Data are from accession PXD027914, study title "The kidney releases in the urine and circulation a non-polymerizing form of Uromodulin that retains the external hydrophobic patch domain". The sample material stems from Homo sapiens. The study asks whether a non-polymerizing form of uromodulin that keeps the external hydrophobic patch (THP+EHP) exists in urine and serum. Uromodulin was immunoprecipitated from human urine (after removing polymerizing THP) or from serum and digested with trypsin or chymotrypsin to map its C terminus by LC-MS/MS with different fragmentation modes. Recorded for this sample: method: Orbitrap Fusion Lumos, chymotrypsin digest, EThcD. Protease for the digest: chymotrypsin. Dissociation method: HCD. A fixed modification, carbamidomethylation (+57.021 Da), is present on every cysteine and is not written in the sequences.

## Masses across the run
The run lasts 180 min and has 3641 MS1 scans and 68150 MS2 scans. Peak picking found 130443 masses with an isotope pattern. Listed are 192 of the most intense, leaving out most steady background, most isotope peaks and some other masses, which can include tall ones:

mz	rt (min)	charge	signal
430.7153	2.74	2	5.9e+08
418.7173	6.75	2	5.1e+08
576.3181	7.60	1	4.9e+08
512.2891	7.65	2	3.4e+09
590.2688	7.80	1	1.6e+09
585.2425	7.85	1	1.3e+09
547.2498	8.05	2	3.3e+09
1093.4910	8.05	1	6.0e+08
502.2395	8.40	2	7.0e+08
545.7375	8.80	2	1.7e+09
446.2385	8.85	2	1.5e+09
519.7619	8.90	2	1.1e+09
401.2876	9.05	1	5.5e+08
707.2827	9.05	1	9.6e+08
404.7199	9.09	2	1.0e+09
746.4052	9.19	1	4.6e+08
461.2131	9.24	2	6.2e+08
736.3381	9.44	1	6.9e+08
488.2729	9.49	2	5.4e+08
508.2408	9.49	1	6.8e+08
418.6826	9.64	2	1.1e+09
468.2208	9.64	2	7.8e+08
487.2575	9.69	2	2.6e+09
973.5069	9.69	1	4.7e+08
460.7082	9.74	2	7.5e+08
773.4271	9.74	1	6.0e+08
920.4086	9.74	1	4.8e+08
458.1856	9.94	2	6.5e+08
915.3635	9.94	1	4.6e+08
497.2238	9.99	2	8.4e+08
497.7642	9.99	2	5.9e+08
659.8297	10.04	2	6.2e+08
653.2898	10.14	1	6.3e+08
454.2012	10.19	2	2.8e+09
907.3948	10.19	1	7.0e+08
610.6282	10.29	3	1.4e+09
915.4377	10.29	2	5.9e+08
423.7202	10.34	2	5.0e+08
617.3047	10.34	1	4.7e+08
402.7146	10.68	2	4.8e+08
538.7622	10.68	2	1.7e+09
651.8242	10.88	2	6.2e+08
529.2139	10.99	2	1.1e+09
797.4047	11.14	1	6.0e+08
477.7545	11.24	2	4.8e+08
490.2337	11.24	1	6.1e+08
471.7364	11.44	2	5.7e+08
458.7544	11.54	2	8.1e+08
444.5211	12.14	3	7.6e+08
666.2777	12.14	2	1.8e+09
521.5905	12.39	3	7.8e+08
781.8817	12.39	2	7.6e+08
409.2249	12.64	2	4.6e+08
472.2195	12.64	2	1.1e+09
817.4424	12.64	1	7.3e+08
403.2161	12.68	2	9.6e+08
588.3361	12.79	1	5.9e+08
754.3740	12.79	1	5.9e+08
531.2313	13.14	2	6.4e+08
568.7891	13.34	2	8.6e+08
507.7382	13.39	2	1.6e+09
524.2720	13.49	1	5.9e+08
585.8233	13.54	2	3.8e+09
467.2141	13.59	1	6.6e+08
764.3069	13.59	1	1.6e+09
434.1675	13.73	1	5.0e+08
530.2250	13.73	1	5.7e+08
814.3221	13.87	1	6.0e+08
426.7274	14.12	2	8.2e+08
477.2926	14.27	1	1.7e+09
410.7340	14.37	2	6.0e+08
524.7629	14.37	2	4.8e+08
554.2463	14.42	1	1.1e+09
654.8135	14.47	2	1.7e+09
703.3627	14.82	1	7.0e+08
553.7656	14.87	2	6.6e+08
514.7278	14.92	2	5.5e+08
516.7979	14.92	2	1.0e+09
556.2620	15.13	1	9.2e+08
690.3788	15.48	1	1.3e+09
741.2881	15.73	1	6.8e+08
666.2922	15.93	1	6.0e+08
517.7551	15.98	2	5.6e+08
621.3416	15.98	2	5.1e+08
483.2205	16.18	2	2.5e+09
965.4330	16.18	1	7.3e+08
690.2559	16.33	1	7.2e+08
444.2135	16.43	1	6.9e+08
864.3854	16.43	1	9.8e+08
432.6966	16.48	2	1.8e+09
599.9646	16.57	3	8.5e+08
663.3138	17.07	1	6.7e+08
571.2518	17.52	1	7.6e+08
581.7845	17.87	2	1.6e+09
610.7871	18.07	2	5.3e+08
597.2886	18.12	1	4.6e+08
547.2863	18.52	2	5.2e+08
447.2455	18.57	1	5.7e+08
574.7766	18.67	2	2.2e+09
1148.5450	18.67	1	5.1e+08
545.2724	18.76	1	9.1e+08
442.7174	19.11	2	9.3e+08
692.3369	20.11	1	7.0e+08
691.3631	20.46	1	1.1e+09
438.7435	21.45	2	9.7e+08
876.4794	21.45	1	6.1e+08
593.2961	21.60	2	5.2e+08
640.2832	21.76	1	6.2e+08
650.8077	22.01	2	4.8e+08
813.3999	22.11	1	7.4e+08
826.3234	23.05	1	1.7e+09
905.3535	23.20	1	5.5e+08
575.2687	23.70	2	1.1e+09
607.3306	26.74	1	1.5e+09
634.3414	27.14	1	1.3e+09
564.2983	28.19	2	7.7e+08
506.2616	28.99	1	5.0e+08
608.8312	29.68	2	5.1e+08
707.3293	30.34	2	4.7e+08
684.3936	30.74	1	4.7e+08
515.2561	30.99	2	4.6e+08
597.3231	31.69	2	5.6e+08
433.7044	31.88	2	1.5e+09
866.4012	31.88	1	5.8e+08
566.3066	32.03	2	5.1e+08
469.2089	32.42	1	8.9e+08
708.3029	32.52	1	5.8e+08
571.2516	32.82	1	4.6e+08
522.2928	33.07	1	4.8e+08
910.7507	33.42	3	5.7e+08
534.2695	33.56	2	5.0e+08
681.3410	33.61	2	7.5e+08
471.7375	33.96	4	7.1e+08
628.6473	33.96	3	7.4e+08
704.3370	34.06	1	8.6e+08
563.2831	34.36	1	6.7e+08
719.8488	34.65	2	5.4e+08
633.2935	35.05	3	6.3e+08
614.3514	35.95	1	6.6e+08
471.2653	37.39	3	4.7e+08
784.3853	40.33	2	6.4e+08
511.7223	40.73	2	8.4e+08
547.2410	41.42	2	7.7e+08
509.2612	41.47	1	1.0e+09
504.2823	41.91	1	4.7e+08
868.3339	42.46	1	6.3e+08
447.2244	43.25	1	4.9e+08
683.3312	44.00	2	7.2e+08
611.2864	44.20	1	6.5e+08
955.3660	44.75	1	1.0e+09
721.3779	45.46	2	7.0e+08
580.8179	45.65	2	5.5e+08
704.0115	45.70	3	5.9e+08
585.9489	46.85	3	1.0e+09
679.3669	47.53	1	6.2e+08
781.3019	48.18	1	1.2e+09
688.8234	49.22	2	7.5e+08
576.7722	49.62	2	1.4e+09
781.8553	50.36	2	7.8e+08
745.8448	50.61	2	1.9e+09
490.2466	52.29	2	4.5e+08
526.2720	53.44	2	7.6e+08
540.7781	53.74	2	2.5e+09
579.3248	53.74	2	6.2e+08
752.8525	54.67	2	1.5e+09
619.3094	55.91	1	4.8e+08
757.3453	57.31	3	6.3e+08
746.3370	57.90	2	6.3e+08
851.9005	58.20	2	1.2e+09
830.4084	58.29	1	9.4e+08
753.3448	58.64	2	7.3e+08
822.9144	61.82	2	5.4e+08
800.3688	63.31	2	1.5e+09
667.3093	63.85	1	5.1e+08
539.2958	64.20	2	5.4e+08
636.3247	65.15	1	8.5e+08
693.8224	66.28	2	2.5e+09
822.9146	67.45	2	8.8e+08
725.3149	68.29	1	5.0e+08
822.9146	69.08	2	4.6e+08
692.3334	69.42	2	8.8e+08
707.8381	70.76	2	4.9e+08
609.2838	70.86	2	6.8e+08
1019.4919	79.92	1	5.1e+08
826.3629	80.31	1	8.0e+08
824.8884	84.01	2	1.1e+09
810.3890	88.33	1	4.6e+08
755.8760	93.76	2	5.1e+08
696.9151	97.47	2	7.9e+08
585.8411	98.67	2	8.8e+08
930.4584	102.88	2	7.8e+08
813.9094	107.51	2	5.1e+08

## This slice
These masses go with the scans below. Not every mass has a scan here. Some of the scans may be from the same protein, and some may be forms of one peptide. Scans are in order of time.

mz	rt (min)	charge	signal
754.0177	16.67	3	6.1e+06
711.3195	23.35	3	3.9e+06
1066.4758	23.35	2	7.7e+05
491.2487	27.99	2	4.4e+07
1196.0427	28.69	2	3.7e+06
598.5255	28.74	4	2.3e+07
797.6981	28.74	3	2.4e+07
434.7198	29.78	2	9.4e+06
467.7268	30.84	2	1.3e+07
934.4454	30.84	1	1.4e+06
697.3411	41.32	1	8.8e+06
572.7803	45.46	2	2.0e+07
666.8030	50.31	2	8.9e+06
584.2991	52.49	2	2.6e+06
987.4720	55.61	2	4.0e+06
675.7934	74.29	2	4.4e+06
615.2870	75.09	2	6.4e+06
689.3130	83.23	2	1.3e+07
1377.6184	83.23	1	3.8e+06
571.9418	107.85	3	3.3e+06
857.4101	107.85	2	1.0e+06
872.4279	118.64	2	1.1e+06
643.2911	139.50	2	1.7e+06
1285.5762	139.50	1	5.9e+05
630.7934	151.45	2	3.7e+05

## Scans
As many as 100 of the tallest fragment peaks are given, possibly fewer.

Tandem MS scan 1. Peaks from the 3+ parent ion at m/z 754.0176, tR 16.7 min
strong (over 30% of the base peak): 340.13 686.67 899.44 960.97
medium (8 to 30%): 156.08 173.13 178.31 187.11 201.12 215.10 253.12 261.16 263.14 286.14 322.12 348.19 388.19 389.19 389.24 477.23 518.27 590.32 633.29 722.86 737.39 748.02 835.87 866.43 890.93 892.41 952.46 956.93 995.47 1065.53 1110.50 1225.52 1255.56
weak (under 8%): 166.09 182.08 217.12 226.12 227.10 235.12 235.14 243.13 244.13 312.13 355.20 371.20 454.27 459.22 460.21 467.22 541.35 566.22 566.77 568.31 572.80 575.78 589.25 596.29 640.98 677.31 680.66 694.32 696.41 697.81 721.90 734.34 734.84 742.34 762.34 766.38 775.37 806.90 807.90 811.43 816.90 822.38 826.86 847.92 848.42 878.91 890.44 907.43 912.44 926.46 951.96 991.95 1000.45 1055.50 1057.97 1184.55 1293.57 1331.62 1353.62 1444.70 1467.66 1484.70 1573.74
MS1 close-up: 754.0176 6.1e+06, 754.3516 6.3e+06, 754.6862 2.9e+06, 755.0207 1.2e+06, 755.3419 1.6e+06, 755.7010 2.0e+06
Likeliest peptide: SDHPEKVNKDDEEFIESNK (0.99)
Fragment assignments: 166.09: y3-NH3(2+) | 227.10: int(PE) | 235.12: int(HP) | 243.13: int(IE) | 244.13: y2-NH3 | 261.16: y2 | 312.13: a3 | 322.12: b3-H2O | 340.13: b3 | 348.19: y3 | 355.20: int(PEK) | 454.27: int(PEKV) | 459.22: y4-H2O | 460.21: y4-NH3 | 477.23: y4 | 518.27: b9(2+) | 566.22: b5 | 566.77: b10-H2O(2+) | 568.31: int(PEKVN) | 575.78: b10(2+) | 590.32: y5 | 633.29: b11(2+) | 640.98: y16(3+) | 677.31: y11(2+) | 686.67: y17(3+) | 694.32: b6 | 696.41: int(PEKVNK) | 697.81: b12(2+) | 734.34: y12(2+) | 734.84: y12(2+) M+1 | 737.39: y6 | 748.02: parent-H2O(3+) | 762.34: b13(2+) | 775.37: b7-H2O | 826.86: b14-H2O(2+) | 835.87: b14(2+) | 847.92: y14(2+) | 848.42: y7-H2O | 866.43: y7 | 892.41: b15(2+) | 907.43: b8 | 912.44: y15(2+) | 951.96: y16-H2O(2+) | 952.46: y16-NH3(2+) | 956.93: b16(2+) | 960.97: y16(2+) | 995.47: y8 | 1000.45: b17(2+) | 1110.50: y9 | 1225.52: y10 | 1353.62: y11 | 1467.66: y12

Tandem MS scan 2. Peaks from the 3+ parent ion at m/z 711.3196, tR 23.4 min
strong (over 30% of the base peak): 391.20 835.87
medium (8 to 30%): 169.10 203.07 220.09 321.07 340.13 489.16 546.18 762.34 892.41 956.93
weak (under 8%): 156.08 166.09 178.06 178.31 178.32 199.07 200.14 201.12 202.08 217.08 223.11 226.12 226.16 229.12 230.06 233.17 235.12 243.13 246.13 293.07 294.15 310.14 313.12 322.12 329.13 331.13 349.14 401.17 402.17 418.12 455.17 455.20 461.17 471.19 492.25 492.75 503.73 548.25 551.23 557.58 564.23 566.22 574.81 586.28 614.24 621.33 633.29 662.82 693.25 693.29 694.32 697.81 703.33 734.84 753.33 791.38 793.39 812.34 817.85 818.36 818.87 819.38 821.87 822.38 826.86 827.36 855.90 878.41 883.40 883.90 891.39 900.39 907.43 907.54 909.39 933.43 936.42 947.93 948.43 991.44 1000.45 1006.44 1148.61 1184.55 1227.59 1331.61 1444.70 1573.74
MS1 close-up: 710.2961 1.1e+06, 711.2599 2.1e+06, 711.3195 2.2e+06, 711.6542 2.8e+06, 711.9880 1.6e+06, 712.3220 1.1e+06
Compared with scan 1, the neutral mass is about 128.09 Da lighter. Shared peaks include that scan's b8, b11(2+), b12(2+), b13(2+), b14(2+), b15(2+), b16(2+) and b17(2+). Shifted by that mass: that scan's y3 to 220.09 (y2 here), y4 to 349.14 (y3 here).
Likeliest peptide: SDHPEKVNKDDEEFIESN (0.99)
Fragment assignments: 202.08: y2-H2O | 203.07: b2 | 220.09: y2 | 322.12: b3-H2O | 331.13: y3-H2O | 340.13: b3 | 349.14: y3 | 566.22: b5 | 633.29: b11(2+) | 694.32: b6 | 697.81: b12(2+) | 753.33: b13-H2O(2+) | 762.34: b13(2+) | 793.39: b7 | 826.86: b14-H2O(2+) | 827.36: b14-NH3(2+) | 835.87: b14(2+) | 883.40: b15-H2O(2+) | 883.90: b15-NH3(2+) | 892.41: b15(2+) | 907.43: b8 | 947.93: b16-H2O(2+) | 948.43: b16-NH3(2+) | 956.93: b16(2+) | 991.44: b17-H2O(2+) | 1000.45: b17(2+)

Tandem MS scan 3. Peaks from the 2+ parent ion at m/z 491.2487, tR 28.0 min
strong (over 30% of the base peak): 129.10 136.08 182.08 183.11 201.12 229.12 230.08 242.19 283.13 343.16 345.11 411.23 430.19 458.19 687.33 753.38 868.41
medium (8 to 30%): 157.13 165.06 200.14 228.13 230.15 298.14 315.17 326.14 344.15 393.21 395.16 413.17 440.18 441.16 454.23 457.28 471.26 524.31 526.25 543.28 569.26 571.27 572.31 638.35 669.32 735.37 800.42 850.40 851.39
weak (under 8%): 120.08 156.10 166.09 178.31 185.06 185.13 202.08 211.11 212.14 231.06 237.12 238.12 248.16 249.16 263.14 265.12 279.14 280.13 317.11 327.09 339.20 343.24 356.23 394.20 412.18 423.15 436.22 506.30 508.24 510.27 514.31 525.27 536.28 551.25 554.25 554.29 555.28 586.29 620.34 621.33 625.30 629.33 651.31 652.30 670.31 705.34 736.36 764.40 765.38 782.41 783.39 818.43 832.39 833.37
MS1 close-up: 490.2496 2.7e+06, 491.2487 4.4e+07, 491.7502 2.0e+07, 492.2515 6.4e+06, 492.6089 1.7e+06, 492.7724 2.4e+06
Likeliest peptide: LDDNIKTY (0.99)
Fragment assignments: 136.08: imm. Y | 182.08: y1 | 200.14: int(NI-CO) | 201.12: a2 | 202.08: int(DN-CO) | 211.11: b2-H2O | 212.14: int(KT-H2O) | 228.13: int(NI) | 229.12: b2 | 230.08: int(DN) | 230.15: int(KT) | 231.06: int(DD) | 242.19: int(IK) | 265.12: y2-H2O | 283.13: y2 | 326.14: b3-H2O | 343.16: int(DNI) | 343.24: int(IKT) | 344.15: b3 | 345.11: int(DDN) | 356.23: int(NIK) | 393.21: y3-H2O | 394.20: y3-NH3 | 411.23: y3 | 430.19: a4 | 440.18: b4-H2O | 441.16: b4-NH3 | 457.28: int(NIKT) | 458.19: b4 | 471.26: int(DNIK) | 506.30: y4-H2O | 524.31: y4 | 543.28: a5 | 554.25: b5-NH3 | 571.27: b5 | 620.34: y5-H2O | 621.33: y5-NH3 | 638.35: y5 | 735.37: y6-H2O | 736.36: y6-NH3 | 753.38: y6 | 782.41: b7-H2O | 783.39: b7-NH3 | 800.42: b7 | 850.40: y7-H2O | 851.39: y7-NH3 | 868.41: y7

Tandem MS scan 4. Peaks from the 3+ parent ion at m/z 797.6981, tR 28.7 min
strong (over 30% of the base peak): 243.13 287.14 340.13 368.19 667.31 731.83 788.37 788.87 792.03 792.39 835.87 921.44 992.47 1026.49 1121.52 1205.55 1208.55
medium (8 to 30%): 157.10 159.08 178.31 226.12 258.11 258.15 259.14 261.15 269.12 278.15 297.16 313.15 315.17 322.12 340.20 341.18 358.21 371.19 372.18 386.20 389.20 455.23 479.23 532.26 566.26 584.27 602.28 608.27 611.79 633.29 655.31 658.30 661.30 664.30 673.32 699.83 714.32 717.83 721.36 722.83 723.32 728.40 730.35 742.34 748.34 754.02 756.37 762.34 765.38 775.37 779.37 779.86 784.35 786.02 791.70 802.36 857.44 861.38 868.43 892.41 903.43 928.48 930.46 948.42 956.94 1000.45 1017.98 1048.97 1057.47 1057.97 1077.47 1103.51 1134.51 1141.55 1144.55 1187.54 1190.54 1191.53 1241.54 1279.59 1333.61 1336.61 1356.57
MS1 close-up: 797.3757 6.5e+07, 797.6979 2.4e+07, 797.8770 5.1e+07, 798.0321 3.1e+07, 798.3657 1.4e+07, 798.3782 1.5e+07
Against scan 1, this peptide measures about 131.04 Da heavier. Shared peaks include that scan's b3, b11(2+), b13(2+), b14(2+), b15(2+), b16(2+) and b17(2+). Shifted by that mass: scan 1's y3 to 479.23 (y4 here), y4 to 608.27 (y5 here), y5 to 721.36 (y6 here), y6 to 868.43 (y7 here), y9 to 1241.54 (y10 here).
Likeliest peptide: SDHPEKVNKDDEEFIESNKM (0.99)
Fragment assignments: 278.15: y2 | 322.12: b3-H2O | 340.13: b3 | 479.23: y4 | 608.27: y5 | 633.29: b11(2+) | 721.36: y6 | 730.35: y18(3+) | 762.34: b13(2+) | 775.37: b7-H2O | 791.70: parent-H2O(3+) | 792.03: parent-NH3(3+) | 835.87: b14(2+) | 868.43: y7 | 892.41: b15(2+) | 948.42: b16-NH3(2+) | 956.94: b16(2+) | 1000.45: b17(2+) | 1017.98: y17-NH3(2+) | 1026.49: y17(2+) | 1048.97: b18-NH3(2+) | 1057.47: b18(2+) | 1057.97: b18(2+) M+1 | 1121.52: b19(2+) | 1241.54: y10 | 1356.57: y11

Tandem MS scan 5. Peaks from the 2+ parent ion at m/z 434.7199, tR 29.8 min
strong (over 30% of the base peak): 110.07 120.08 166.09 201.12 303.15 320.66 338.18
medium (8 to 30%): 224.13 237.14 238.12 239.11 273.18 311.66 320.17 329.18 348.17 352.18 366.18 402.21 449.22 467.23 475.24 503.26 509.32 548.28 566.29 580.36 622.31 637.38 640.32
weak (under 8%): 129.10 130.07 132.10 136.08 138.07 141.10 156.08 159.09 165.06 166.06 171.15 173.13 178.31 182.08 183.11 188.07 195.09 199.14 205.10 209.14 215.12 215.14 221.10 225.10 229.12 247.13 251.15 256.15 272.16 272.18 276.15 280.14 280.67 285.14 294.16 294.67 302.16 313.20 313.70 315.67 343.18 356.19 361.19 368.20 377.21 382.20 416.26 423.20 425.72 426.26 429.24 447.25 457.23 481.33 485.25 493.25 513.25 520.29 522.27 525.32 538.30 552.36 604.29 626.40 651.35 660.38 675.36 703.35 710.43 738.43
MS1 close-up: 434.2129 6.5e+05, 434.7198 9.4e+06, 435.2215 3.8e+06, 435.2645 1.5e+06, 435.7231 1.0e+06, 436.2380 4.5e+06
Likeliest peptide: DLHTVHF (0.99)
Fragment assignments: 110.07: imm. H | 120.08: imm. F | 166.09: y1 | 201.12: a2 | 209.14: int(VH-CO) | 221.10: int(HT-H2O) | 229.12: b2 | 237.14: int(VH) | 239.11: int(HT) | 251.15: int(LH) | 285.14: y2-H2O | 303.15: y2 | 311.66: y5-H2O(2+) | 320.66: y5(2+) | 338.18: a3 | 343.18: b6-H2O(2+) | 348.17: b3-H2O | 352.18: b6(2+) | 366.18: b3 | 368.20: y6-H2O(2+) | 377.21: y6(2+) | 402.21: y3 | 425.72: parent-H2O(2+) | 449.22: b4-H2O | 467.23: b4 | 475.24: int(HTVH) | 485.25: y4-H2O | 503.26: y4 | 538.30: a5 | 548.28: b5-H2O | 566.29: b5 | 622.31: y5-H2O | 640.32: y5 | 675.36: a6 | 703.35: b6

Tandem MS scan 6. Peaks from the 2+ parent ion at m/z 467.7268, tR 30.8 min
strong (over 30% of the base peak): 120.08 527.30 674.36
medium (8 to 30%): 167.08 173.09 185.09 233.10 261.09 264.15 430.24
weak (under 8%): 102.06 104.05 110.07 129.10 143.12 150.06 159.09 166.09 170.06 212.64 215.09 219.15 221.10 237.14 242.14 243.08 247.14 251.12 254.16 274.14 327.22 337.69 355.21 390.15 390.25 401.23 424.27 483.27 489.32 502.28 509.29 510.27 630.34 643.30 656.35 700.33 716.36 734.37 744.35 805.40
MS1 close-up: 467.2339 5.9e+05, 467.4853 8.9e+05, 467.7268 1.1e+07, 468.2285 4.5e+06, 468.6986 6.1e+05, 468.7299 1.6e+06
Likeliest peptide: EMFPRTPG (0.99)
Fragment assignments: 102.06: a1 | 104.05: imm. M | 120.08: imm. F | 173.09: y2 | 233.10: a2 | 243.08: b2-H2O | 254.16: int(PR) | 261.09: b2 | 264.15: y5(2+) | 274.14: y3 | 337.69: y6(2+) | 355.21: int(PRT) | 390.15: b3-H2O | 401.23: int(FPR) | 430.24: y4 | 502.28: int(FPRT) | 509.29: y5-H2O | 510.27: y5-NH3 | 527.30: y5 | 643.30: b5-H2O | 656.35: y6-H2O | 674.36: y6 | 744.35: b6-H2O | 805.40: y7

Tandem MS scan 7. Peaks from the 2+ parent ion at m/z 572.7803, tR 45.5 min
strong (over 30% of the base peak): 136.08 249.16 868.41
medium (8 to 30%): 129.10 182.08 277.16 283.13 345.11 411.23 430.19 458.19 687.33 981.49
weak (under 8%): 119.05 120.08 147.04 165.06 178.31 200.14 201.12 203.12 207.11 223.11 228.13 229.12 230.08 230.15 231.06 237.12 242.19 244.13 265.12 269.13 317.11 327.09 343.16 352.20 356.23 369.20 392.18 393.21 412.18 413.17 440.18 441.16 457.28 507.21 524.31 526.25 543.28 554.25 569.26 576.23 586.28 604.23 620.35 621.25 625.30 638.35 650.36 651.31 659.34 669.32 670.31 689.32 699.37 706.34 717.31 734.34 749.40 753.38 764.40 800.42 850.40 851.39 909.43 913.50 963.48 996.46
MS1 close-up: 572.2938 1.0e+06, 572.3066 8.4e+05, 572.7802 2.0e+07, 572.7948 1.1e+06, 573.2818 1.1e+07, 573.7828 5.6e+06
Compared with scan 3, this peptide measures about 163.06 Da heavier. Shared peaks include that scan's y1, y2, y3, y4, y5, y6 and y7. Shifted by that mass: that scan's b2 to 392.18 (b3 here), b3 to 507.21 (b4 here), b4 to 621.25 (b5 here), b5 to 734.34 (b6 here), b7 to 963.48 (b8 here).
Likeliest peptide: YLDDNIKTY (0.99)
Fragment assignments: 136.08: imm. Y | 182.08: y1 | 200.14: int(NI-CO) | 201.12: int(LD-CO) | 228.13: int(NI) | 229.12: int(LD) | 230.08: int(DN) | 230.15: int(KT) | 231.06: int(DD) | 242.19: int(IK) | 249.16: a2 | 265.12: y2-H2O | 277.16: b2 | 283.13: y2 | 343.16: int(DNI) | 345.11: int(DDN) | 356.23: int(NIK) | 392.18: b3 | 393.21: y3-H2O | 411.23: y3 | 457.28: int(NIKT) | 458.19: int(LDDN) | 507.21: b4 | 524.31: y4 | 604.23: b5-NH3 | 621.25: b5 | 638.35: y5 | 706.34: a6 | 717.31: b6-NH3 | 734.34: b6 | 753.38: y6 | 850.40: y7-H2O | 851.39: y7-NH3 | 868.41: y7 | 963.48: b8 | 981.49: y8

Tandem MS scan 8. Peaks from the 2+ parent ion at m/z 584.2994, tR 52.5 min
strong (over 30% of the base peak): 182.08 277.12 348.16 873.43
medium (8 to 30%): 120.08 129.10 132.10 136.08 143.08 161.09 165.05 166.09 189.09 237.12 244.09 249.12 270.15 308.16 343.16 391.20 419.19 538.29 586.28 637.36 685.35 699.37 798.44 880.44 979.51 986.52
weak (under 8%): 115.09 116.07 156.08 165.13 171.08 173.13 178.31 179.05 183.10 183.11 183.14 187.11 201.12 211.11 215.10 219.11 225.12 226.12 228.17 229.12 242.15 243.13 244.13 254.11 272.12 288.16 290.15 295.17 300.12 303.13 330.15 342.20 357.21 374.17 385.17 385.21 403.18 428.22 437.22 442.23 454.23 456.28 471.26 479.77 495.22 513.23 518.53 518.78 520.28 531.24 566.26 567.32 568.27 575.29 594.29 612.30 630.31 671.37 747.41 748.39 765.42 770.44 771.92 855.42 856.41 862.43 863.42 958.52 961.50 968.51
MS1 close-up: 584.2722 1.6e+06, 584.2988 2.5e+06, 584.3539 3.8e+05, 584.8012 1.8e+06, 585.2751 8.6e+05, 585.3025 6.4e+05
Likeliest peptide: STVDQVKDLY (0.99)
Fragment assignments: 136.08: imm. Y | 161.09: a2 | 171.08: b2-H2O | 182.08: y1 | 189.09: b2 | 270.15: b3-H2O | 288.16: b3 | 295.17: y2 | 343.16: int(VDQ) | 357.21: int(KDL) | 385.17: b4-H2O | 403.18: b4 | 428.22: b8-H2O(2+) | 437.22: b8(2+) | 442.23: int(VDQV) | 456.28: int(VKDL) | 471.26: int(DQVK) | 513.23: b5-H2O | 520.28: y4-H2O | 531.24: b5 | 538.29: y4 | 575.29: parent-H2O(2+) | 612.30: b6-H2O | 630.31: b6 | 637.36: y5 | 747.41: y6-H2O | 748.39: y6-NH3 | 765.42: y6 | 855.42: b8-H2O | 856.41: b8-NH3 | 862.43: y7-H2O | 863.42: y7-NH3 | 873.43: b8 | 880.44: y7 | 958.52: a9 | 961.50: y8-H2O | 968.51: b9-H2O | 979.51: y8 | 986.52: b9

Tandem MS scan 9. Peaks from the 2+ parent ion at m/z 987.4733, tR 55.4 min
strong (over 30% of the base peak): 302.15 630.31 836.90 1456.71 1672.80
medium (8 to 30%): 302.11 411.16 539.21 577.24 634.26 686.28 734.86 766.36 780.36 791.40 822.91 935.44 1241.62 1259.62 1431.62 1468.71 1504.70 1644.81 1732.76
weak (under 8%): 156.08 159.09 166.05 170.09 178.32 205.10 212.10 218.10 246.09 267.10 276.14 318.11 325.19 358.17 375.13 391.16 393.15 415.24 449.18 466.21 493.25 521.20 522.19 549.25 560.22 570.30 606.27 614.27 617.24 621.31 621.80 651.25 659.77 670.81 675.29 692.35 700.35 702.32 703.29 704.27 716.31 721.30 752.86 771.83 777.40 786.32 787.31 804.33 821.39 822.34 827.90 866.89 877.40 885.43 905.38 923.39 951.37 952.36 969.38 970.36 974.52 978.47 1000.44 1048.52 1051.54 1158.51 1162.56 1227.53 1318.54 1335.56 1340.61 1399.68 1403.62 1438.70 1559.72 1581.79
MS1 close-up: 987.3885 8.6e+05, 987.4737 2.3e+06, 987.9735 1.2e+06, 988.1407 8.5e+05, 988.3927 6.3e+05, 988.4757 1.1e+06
Likeliest peptide: KIPERSGAGTEDSACIPW (0.90)
Fragment assignments: 159.09: imm. W | 205.10: y1 | 302.15: y2 | 415.24: y3 | 621.31: b12(2+) | 700.35: b14(2+) | 780.36: b15(2+) | 827.90: b16-H2O(2+) | 836.90: b16(2+) | 866.89: y16(2+) | 885.43: b17(2+) | 978.47: parent-H2O(2+) | 1241.62: b12 | 1399.68: b14 | 1559.72: b15 | 1644.81: a16 | 1672.80: b16 | 1732.76: y16

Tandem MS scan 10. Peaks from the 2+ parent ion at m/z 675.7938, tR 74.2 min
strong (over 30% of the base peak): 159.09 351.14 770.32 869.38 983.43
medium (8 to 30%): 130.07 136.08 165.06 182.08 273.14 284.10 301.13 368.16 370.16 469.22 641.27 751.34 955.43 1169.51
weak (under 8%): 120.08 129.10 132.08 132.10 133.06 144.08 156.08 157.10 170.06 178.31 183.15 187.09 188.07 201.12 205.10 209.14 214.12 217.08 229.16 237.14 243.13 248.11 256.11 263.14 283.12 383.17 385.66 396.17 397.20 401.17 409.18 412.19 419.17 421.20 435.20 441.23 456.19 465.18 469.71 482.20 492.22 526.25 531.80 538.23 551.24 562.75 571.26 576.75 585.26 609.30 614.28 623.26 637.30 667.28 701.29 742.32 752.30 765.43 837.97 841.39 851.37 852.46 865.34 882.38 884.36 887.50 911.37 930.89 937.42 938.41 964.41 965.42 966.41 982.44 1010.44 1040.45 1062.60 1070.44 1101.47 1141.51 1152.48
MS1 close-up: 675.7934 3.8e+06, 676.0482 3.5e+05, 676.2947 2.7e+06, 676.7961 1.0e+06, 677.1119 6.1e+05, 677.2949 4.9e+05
Likeliest peptide: TMHVGDEVNWY (0.99)
Fragment assignments: 129.10: int(VG-CO) | 136.08: imm. Y | 157.10: int(VG) | 159.09: imm. W | 182.08: y1 | 205.10: a2 | 209.14: int(HV-CO) | 214.12: int(VN) | 237.14: int(HV) | 273.14: int(NW-CO) | 301.13: int(NW) | 368.16: y2 | 370.16: b3 | 385.66: b7(2+) | 401.17: int(VGDE) | 409.18: int(HVGD) | 435.20: b8(2+) | 441.23: a4 | 465.18: y3-NH3 | 469.22: b4 | 482.20: y3 | 492.22: b9(2+) | 526.25: b5 | 551.24: y9-NH3(2+) | 576.75: b10-NH3(2+) | 585.26: b10(2+) | 623.26: b6-H2O | 641.27: b6 | 667.28: parent-NH3(2+) | 742.32: a7 | 752.30: b7-H2O | 770.32: b7 | 841.39: a8 | 851.37: b8-H2O | 865.34: y7-NH3 | 869.38: b8 | 955.43: a9 | 964.41: y8-NH3 | 965.42: b9-H2O | 966.41: b9-NH3 | 983.43: b9 | 1101.47: y9-NH3 | 1141.51: a10 | 1152.48: b10-NH3 | 1169.51: b10

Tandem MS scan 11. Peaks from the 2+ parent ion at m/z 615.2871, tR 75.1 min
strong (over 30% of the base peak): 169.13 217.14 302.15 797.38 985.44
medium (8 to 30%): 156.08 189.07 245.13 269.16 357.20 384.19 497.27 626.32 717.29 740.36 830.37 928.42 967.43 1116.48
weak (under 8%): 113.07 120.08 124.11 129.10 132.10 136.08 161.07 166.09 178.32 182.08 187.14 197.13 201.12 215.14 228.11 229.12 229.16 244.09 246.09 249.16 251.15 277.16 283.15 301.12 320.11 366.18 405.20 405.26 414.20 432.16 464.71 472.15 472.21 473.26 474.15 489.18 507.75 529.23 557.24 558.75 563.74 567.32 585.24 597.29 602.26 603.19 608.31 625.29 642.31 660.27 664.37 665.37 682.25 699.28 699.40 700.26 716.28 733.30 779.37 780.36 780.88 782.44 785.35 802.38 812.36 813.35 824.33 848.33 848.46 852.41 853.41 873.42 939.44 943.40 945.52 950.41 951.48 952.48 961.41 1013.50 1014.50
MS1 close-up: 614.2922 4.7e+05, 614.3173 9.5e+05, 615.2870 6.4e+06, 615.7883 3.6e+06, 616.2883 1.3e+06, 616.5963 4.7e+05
Likeliest peptide: LMGMGNEIDLH (0.99)
Fragment assignments: 156.08: y1 | 161.07: int(MG-CO) | 189.07: int(MG) | 201.12: int(ID-CO) | 217.14: a2 | 229.12: int(ID) | 244.09: int(NE) | 245.13: b2 | 246.09: int(GMG) | 251.15: y2-H2O | 269.16: y2 | 301.12: int(GNE) | 302.15: b3 | 320.11: int(MGM) | 366.18: y3-H2O | 384.19: y3 | 414.20: int(GNEI) | 432.16: int(MGNE) | 464.71: y8(2+) | 472.21: b5-H2O | 497.27: y4 | 558.75: y10(2+) | 608.31: y5-H2O | 626.32: y5 | 716.28: b7-NH3 | 733.30: b7 | 740.36: y6 | 779.37: y7-H2O | 780.36: y7-NH3 | 797.38: y7 | 928.42: y8 | 943.40: b9-H2O | 961.41: b9 | 967.43: y9-H2O | 985.44: y9 | 1116.48: y10

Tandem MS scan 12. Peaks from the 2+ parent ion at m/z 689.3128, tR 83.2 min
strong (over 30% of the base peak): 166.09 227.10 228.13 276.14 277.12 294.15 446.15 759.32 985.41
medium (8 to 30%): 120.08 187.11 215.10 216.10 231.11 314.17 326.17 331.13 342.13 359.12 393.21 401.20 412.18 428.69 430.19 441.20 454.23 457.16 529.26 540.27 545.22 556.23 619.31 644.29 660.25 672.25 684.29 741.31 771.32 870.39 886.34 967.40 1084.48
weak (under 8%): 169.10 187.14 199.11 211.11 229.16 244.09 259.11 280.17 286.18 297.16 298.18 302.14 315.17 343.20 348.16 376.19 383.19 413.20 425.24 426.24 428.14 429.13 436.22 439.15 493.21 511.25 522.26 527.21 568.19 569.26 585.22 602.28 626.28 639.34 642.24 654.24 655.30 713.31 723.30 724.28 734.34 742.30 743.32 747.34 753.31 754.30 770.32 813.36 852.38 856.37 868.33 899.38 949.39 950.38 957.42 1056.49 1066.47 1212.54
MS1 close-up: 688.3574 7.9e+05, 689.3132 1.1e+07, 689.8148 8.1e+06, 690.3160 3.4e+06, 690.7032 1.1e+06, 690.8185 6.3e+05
Likeliest peptide: VDVSQDDPEVQF (0.99)
Fragment assignments: 120.08: imm. F | 166.09: y1 | 187.11: a2 | 199.11: int(PE-CO) | 215.10: b2 | 216.10: int(SQ) | 227.10: int(PE) | 228.13: int(VQ) | 244.09: int(QD) | 276.14: y2-H2O | 277.12: y2-NH3 | 286.18: a3 | 294.15: y2 | 297.16: int(VSQ-H2O) | 302.14: int(DVS) | 314.17: b3 | 315.17: int(VSQ) | 326.17: int(PEV) | 331.13: int(SQD) | 342.13: int(DPE) | 359.12: int(QDD) | 376.19: y3-NH3 | 383.19: b4-H2O | 393.21: y3 | 401.20: b4 | 430.19: int(DVSQ) | 441.20: int(DPEV) | 446.15: int(SQDD) | 454.23: int(PEVQ) | 457.16: int(DDPE) | 511.25: b5-H2O | 522.26: y4 | 529.26: b5 | 602.28: y5-NH3 | 619.31: y5 | 626.28: b6-H2O | 644.29: b6 | 734.34: y6 | 741.31: b7-H2O | 742.30: b7-NH3 | 759.32: b7 | 856.37: b8 | 957.42: a9 | 967.40: b9-H2O | 985.41: b9 | 1056.49: a10 | 1066.47: b10-H2O | 1084.48: b10 | 1212.54: b11

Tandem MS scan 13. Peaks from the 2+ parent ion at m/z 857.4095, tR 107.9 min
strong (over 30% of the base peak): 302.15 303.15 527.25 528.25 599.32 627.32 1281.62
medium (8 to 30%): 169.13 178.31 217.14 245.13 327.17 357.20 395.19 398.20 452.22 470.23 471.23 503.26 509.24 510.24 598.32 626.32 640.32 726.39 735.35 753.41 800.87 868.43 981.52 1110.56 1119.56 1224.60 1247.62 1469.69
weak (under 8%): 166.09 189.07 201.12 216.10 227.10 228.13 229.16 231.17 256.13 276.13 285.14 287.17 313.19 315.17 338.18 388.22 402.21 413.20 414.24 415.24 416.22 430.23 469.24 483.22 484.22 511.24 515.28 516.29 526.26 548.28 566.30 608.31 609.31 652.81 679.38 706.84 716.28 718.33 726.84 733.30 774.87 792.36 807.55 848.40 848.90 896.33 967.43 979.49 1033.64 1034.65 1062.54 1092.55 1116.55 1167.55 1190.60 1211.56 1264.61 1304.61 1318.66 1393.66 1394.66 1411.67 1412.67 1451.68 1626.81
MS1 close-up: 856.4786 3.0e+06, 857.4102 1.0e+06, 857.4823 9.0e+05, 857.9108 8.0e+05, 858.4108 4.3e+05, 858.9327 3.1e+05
Against scan 11, the neutral mass is about 484.24 Da heavier. The peaks in common include that scan's b2, b3 and b7. Moved by the same mass: scan 11's y1 to 640.32 (y5 here), y2 to 753.41 (y6 here), y3 to 868.43 (y7 here), y4 to 981.52 (y8 here), y5 to 1110.56 (y9 here).
Likeliest peptide: LMGMGNEIDLHTVHF (0.99)
Fragment assignments: 166.09: y1 | 217.14: a2 | 245.13: b2 | 285.14: y2-H2O | 302.15: b3 | 303.15: y2 | 338.18: int(HTV) | 402.21: y3 | 503.26: y4 | 640.32: y5 | 706.84: y12(2+) | 716.28: b7-NH3 | 726.84: y13-NH3(2+) | 733.30: b7 | 735.35: y13(2+) | 753.41: y6 | 774.87: b14(2+) | 792.36: y14-NH3(2+) | 800.87: y14(2+) | 848.40: parent-H2O(2+) | 848.90: parent-NH3(2+) | 868.43: y7 | 981.52: y8 | 1092.55: y9-H2O | 1110.56: y9 | 1211.56: b11 | 1224.60: y10 | 1264.61: y11-NH3 | 1281.62: y11 | 1393.66: b13-H2O | 1394.66: b13-NH3 | 1411.67: b13 | 1412.67: y12 | 1451.68: y13-H2O | 1469.69: y13

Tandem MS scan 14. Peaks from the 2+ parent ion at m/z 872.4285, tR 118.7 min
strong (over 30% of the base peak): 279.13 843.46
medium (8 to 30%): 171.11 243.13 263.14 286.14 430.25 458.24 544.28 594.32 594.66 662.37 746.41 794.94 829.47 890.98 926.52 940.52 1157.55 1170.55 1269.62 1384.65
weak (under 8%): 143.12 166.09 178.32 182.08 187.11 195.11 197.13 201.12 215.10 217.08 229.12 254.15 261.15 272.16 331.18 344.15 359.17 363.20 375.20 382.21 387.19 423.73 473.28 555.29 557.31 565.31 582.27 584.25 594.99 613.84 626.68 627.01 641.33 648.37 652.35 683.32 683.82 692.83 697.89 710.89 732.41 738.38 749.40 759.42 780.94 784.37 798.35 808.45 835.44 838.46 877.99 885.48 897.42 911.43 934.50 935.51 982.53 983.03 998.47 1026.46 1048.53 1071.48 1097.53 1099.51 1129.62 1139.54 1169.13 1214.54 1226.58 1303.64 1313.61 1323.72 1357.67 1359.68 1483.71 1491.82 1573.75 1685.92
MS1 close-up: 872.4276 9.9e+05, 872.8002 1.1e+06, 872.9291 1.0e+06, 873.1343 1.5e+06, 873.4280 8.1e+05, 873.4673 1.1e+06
Likeliest peptide: VADTSLTDMHVVDVEL (0.99)
Fragment assignments: 143.12: a2 | 171.11: b2 | 243.13: y2-H2O | 261.15: y2 | 286.14: b3 | 387.19: b4 | 683.82: b13-H2O(2+) | 692.83: b13(2+) | 1071.48: b10 | 1139.54: y10-H2O | 1157.55: y10 | 1170.55: b11 | 1269.62: b12 | 1357.67: y12 | 1384.65: b13 | 1483.71: b14 | 1573.75: y14

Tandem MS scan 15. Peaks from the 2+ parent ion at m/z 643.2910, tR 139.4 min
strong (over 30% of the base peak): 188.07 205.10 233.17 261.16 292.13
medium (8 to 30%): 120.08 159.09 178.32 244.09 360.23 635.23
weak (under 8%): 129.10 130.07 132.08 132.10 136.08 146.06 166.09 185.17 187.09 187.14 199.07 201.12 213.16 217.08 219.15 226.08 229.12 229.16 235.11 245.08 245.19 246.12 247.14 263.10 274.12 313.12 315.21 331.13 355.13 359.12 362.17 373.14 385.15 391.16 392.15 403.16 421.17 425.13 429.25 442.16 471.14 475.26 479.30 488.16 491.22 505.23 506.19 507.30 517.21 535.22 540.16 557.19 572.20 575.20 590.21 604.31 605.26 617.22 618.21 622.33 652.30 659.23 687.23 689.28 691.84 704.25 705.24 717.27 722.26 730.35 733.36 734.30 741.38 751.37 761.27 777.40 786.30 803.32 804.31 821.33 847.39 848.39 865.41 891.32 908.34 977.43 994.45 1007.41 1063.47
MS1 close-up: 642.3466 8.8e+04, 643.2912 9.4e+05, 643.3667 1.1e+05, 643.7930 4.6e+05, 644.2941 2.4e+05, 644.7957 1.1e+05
Likeliest peptide: FLVFDENESW (0.99)
Fragment assignments: 120.08: imm. F | 159.09: imm. W | 185.17: int(LV-CO) | 187.09: y1-H2O | 199.07: int(ES-H2O) | 205.10: y1 | 213.16: int(LV) | 217.08: int(ES) | 219.15: int(VF-CO) | 226.08: int(EN-H2O) | 233.17: a2 | 235.11: int(FD-CO) | 244.09: int(EN) | 245.08: int(DE) | 247.14: int(VF) | 261.16: b2 | 263.10: int(FD) | 274.12: y2-H2O | 292.13: y2 | 313.12: int(NES-H2O) | 331.13: int(NES) | 355.13: int(ENE-H2O) | 359.12: int(DEN) | 360.23: b3 | 362.17: int(VFD) | 373.14: int(ENE) | 392.15: int(FDE) | 403.16: y3-H2O | 421.17: y3 | 475.26: int(LVFD) | 479.30: a4 | 488.16: int(DENE) | 491.22: int(VFDE) | 506.19: int(FDEN) | 507.30: b4 | 517.21: y4-H2O | 535.22: y4 | 604.31: b5-H2O | 622.33: b5 | 733.36: b6-H2O | 751.37: b6 | 761.27: y6-H2O | 848.39: b7-NH3 | 865.41: b7 | 908.34: y7-H2O | 977.43: b8-NH3 | 994.45: b8 | 1007.41: y8-H2O | 1063.47: b9-H2O

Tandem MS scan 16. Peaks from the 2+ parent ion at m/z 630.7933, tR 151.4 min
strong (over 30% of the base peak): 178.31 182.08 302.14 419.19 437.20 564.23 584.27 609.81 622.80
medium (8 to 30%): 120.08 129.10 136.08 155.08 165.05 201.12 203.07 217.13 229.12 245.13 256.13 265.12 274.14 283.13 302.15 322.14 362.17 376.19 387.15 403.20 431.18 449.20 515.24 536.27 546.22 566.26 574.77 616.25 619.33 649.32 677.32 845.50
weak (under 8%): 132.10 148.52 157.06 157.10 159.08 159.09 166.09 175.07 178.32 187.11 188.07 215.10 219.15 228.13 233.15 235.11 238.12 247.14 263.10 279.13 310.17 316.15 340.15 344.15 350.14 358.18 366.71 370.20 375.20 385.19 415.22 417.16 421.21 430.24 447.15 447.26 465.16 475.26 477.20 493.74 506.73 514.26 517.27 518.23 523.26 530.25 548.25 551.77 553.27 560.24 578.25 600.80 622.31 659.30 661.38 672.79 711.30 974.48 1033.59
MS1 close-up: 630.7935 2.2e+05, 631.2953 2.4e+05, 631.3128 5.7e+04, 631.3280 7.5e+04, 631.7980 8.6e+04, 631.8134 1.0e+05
Likeliest peptide: SDVFDIFPGTY (0.99)
Fragment assignments: 120.08: imm. F | 136.08: imm. Y | 155.08: int(PG) | 159.08: int(GT) | 175.07: a2 | 182.08: y1 | 187.11: int(DV-CO) | 201.12: int(DI-CO) | 203.07: b2 | 215.10: int(DV) | 217.13: int(FP-CO) | 219.15: int(VF-CO) | 229.12: int(DI) | 235.11: int(FD-CO) | 238.12: int(PGT-H2O) | 245.13: int(FP) | 247.14: int(VF) | 256.13: int(PGT) | 263.10: int(FD) | 265.12: y2-H2O | 274.14: a3 | 283.13: y2 | 302.14: b3 | 302.15: int(FPG) | 322.14: y3-H2O | 340.15: y3 | 362.17: int(DVF) | 376.19: int(FDI) | 403.20: int(FPGT) | 419.19: y4-H2O | 421.21: a4 | 437.20: y4 | 449.20: b4 | 475.26: int(VFDI) | 477.20: int(DVFD) | 523.26: int(FDIF) | 546.22: b5-H2O | 564.23: b5 | 566.26: y5-H2O | 584.27: y5 | 649.32: a6 | 659.30: b6-H2O | 677.32: b6

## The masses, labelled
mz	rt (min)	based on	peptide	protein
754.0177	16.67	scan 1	SDHPEKVNKDDEEFIESNK	CP
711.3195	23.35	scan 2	SDHPEKVNKDDEEFIESN	CP
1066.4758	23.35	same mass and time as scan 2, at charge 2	SDHPEKVNKDDEEFIESN	CP
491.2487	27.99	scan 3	LDDNIKTY	CP
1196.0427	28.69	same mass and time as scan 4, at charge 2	SDHPEKVNKDDEEFIESNKM	CP
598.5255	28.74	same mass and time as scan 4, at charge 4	SDHPEKVNKDDEEFIESNKM	CP
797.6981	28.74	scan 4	SDHPEKVNKDDEEFIESNKM	CP
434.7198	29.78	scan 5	DLHTVHF	CP (or a close relative)
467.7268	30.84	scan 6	EMFPRTPG	CP
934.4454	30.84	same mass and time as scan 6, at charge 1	EMFPRTPG	CP
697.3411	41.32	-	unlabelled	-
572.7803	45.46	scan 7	YLDDNIKTY	CP
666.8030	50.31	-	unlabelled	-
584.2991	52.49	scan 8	STVDQVKDLY	CP
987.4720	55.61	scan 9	KIPERSGAGTEDSACIPW	CP
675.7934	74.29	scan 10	TMHVGDEVNWY	CP
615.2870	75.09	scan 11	LMGMGNEIDLH	CP
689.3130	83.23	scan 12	VDVSQDDPEVQF	-
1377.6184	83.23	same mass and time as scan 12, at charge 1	VDVSQDDPEVQF	-
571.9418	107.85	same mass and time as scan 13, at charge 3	LMGMGNEIDLHTVHF	CP
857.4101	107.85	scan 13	LMGMGNEIDLHTVHF	CP
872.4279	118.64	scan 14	VADTSLTDMHVVDVEL	ASPDH
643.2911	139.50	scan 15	FLVFDENESW	CP
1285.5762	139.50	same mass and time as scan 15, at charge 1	FLVFDENESW	CP
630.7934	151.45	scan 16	SDVFDIFPGTY	CP

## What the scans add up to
- Scans 1, 2, 3, 4, 5, 6, 7, 8, 9, 10, 11, 13, 15 and 16: 14 peptides of Ceruloplasmin (CP, P00450). These scans cover residues 860-877, 881-890, 920-958, 973-998, 1013-1023 and 1027-1034 of its 1065 residues. 1 of the peptides could also come from a close relative.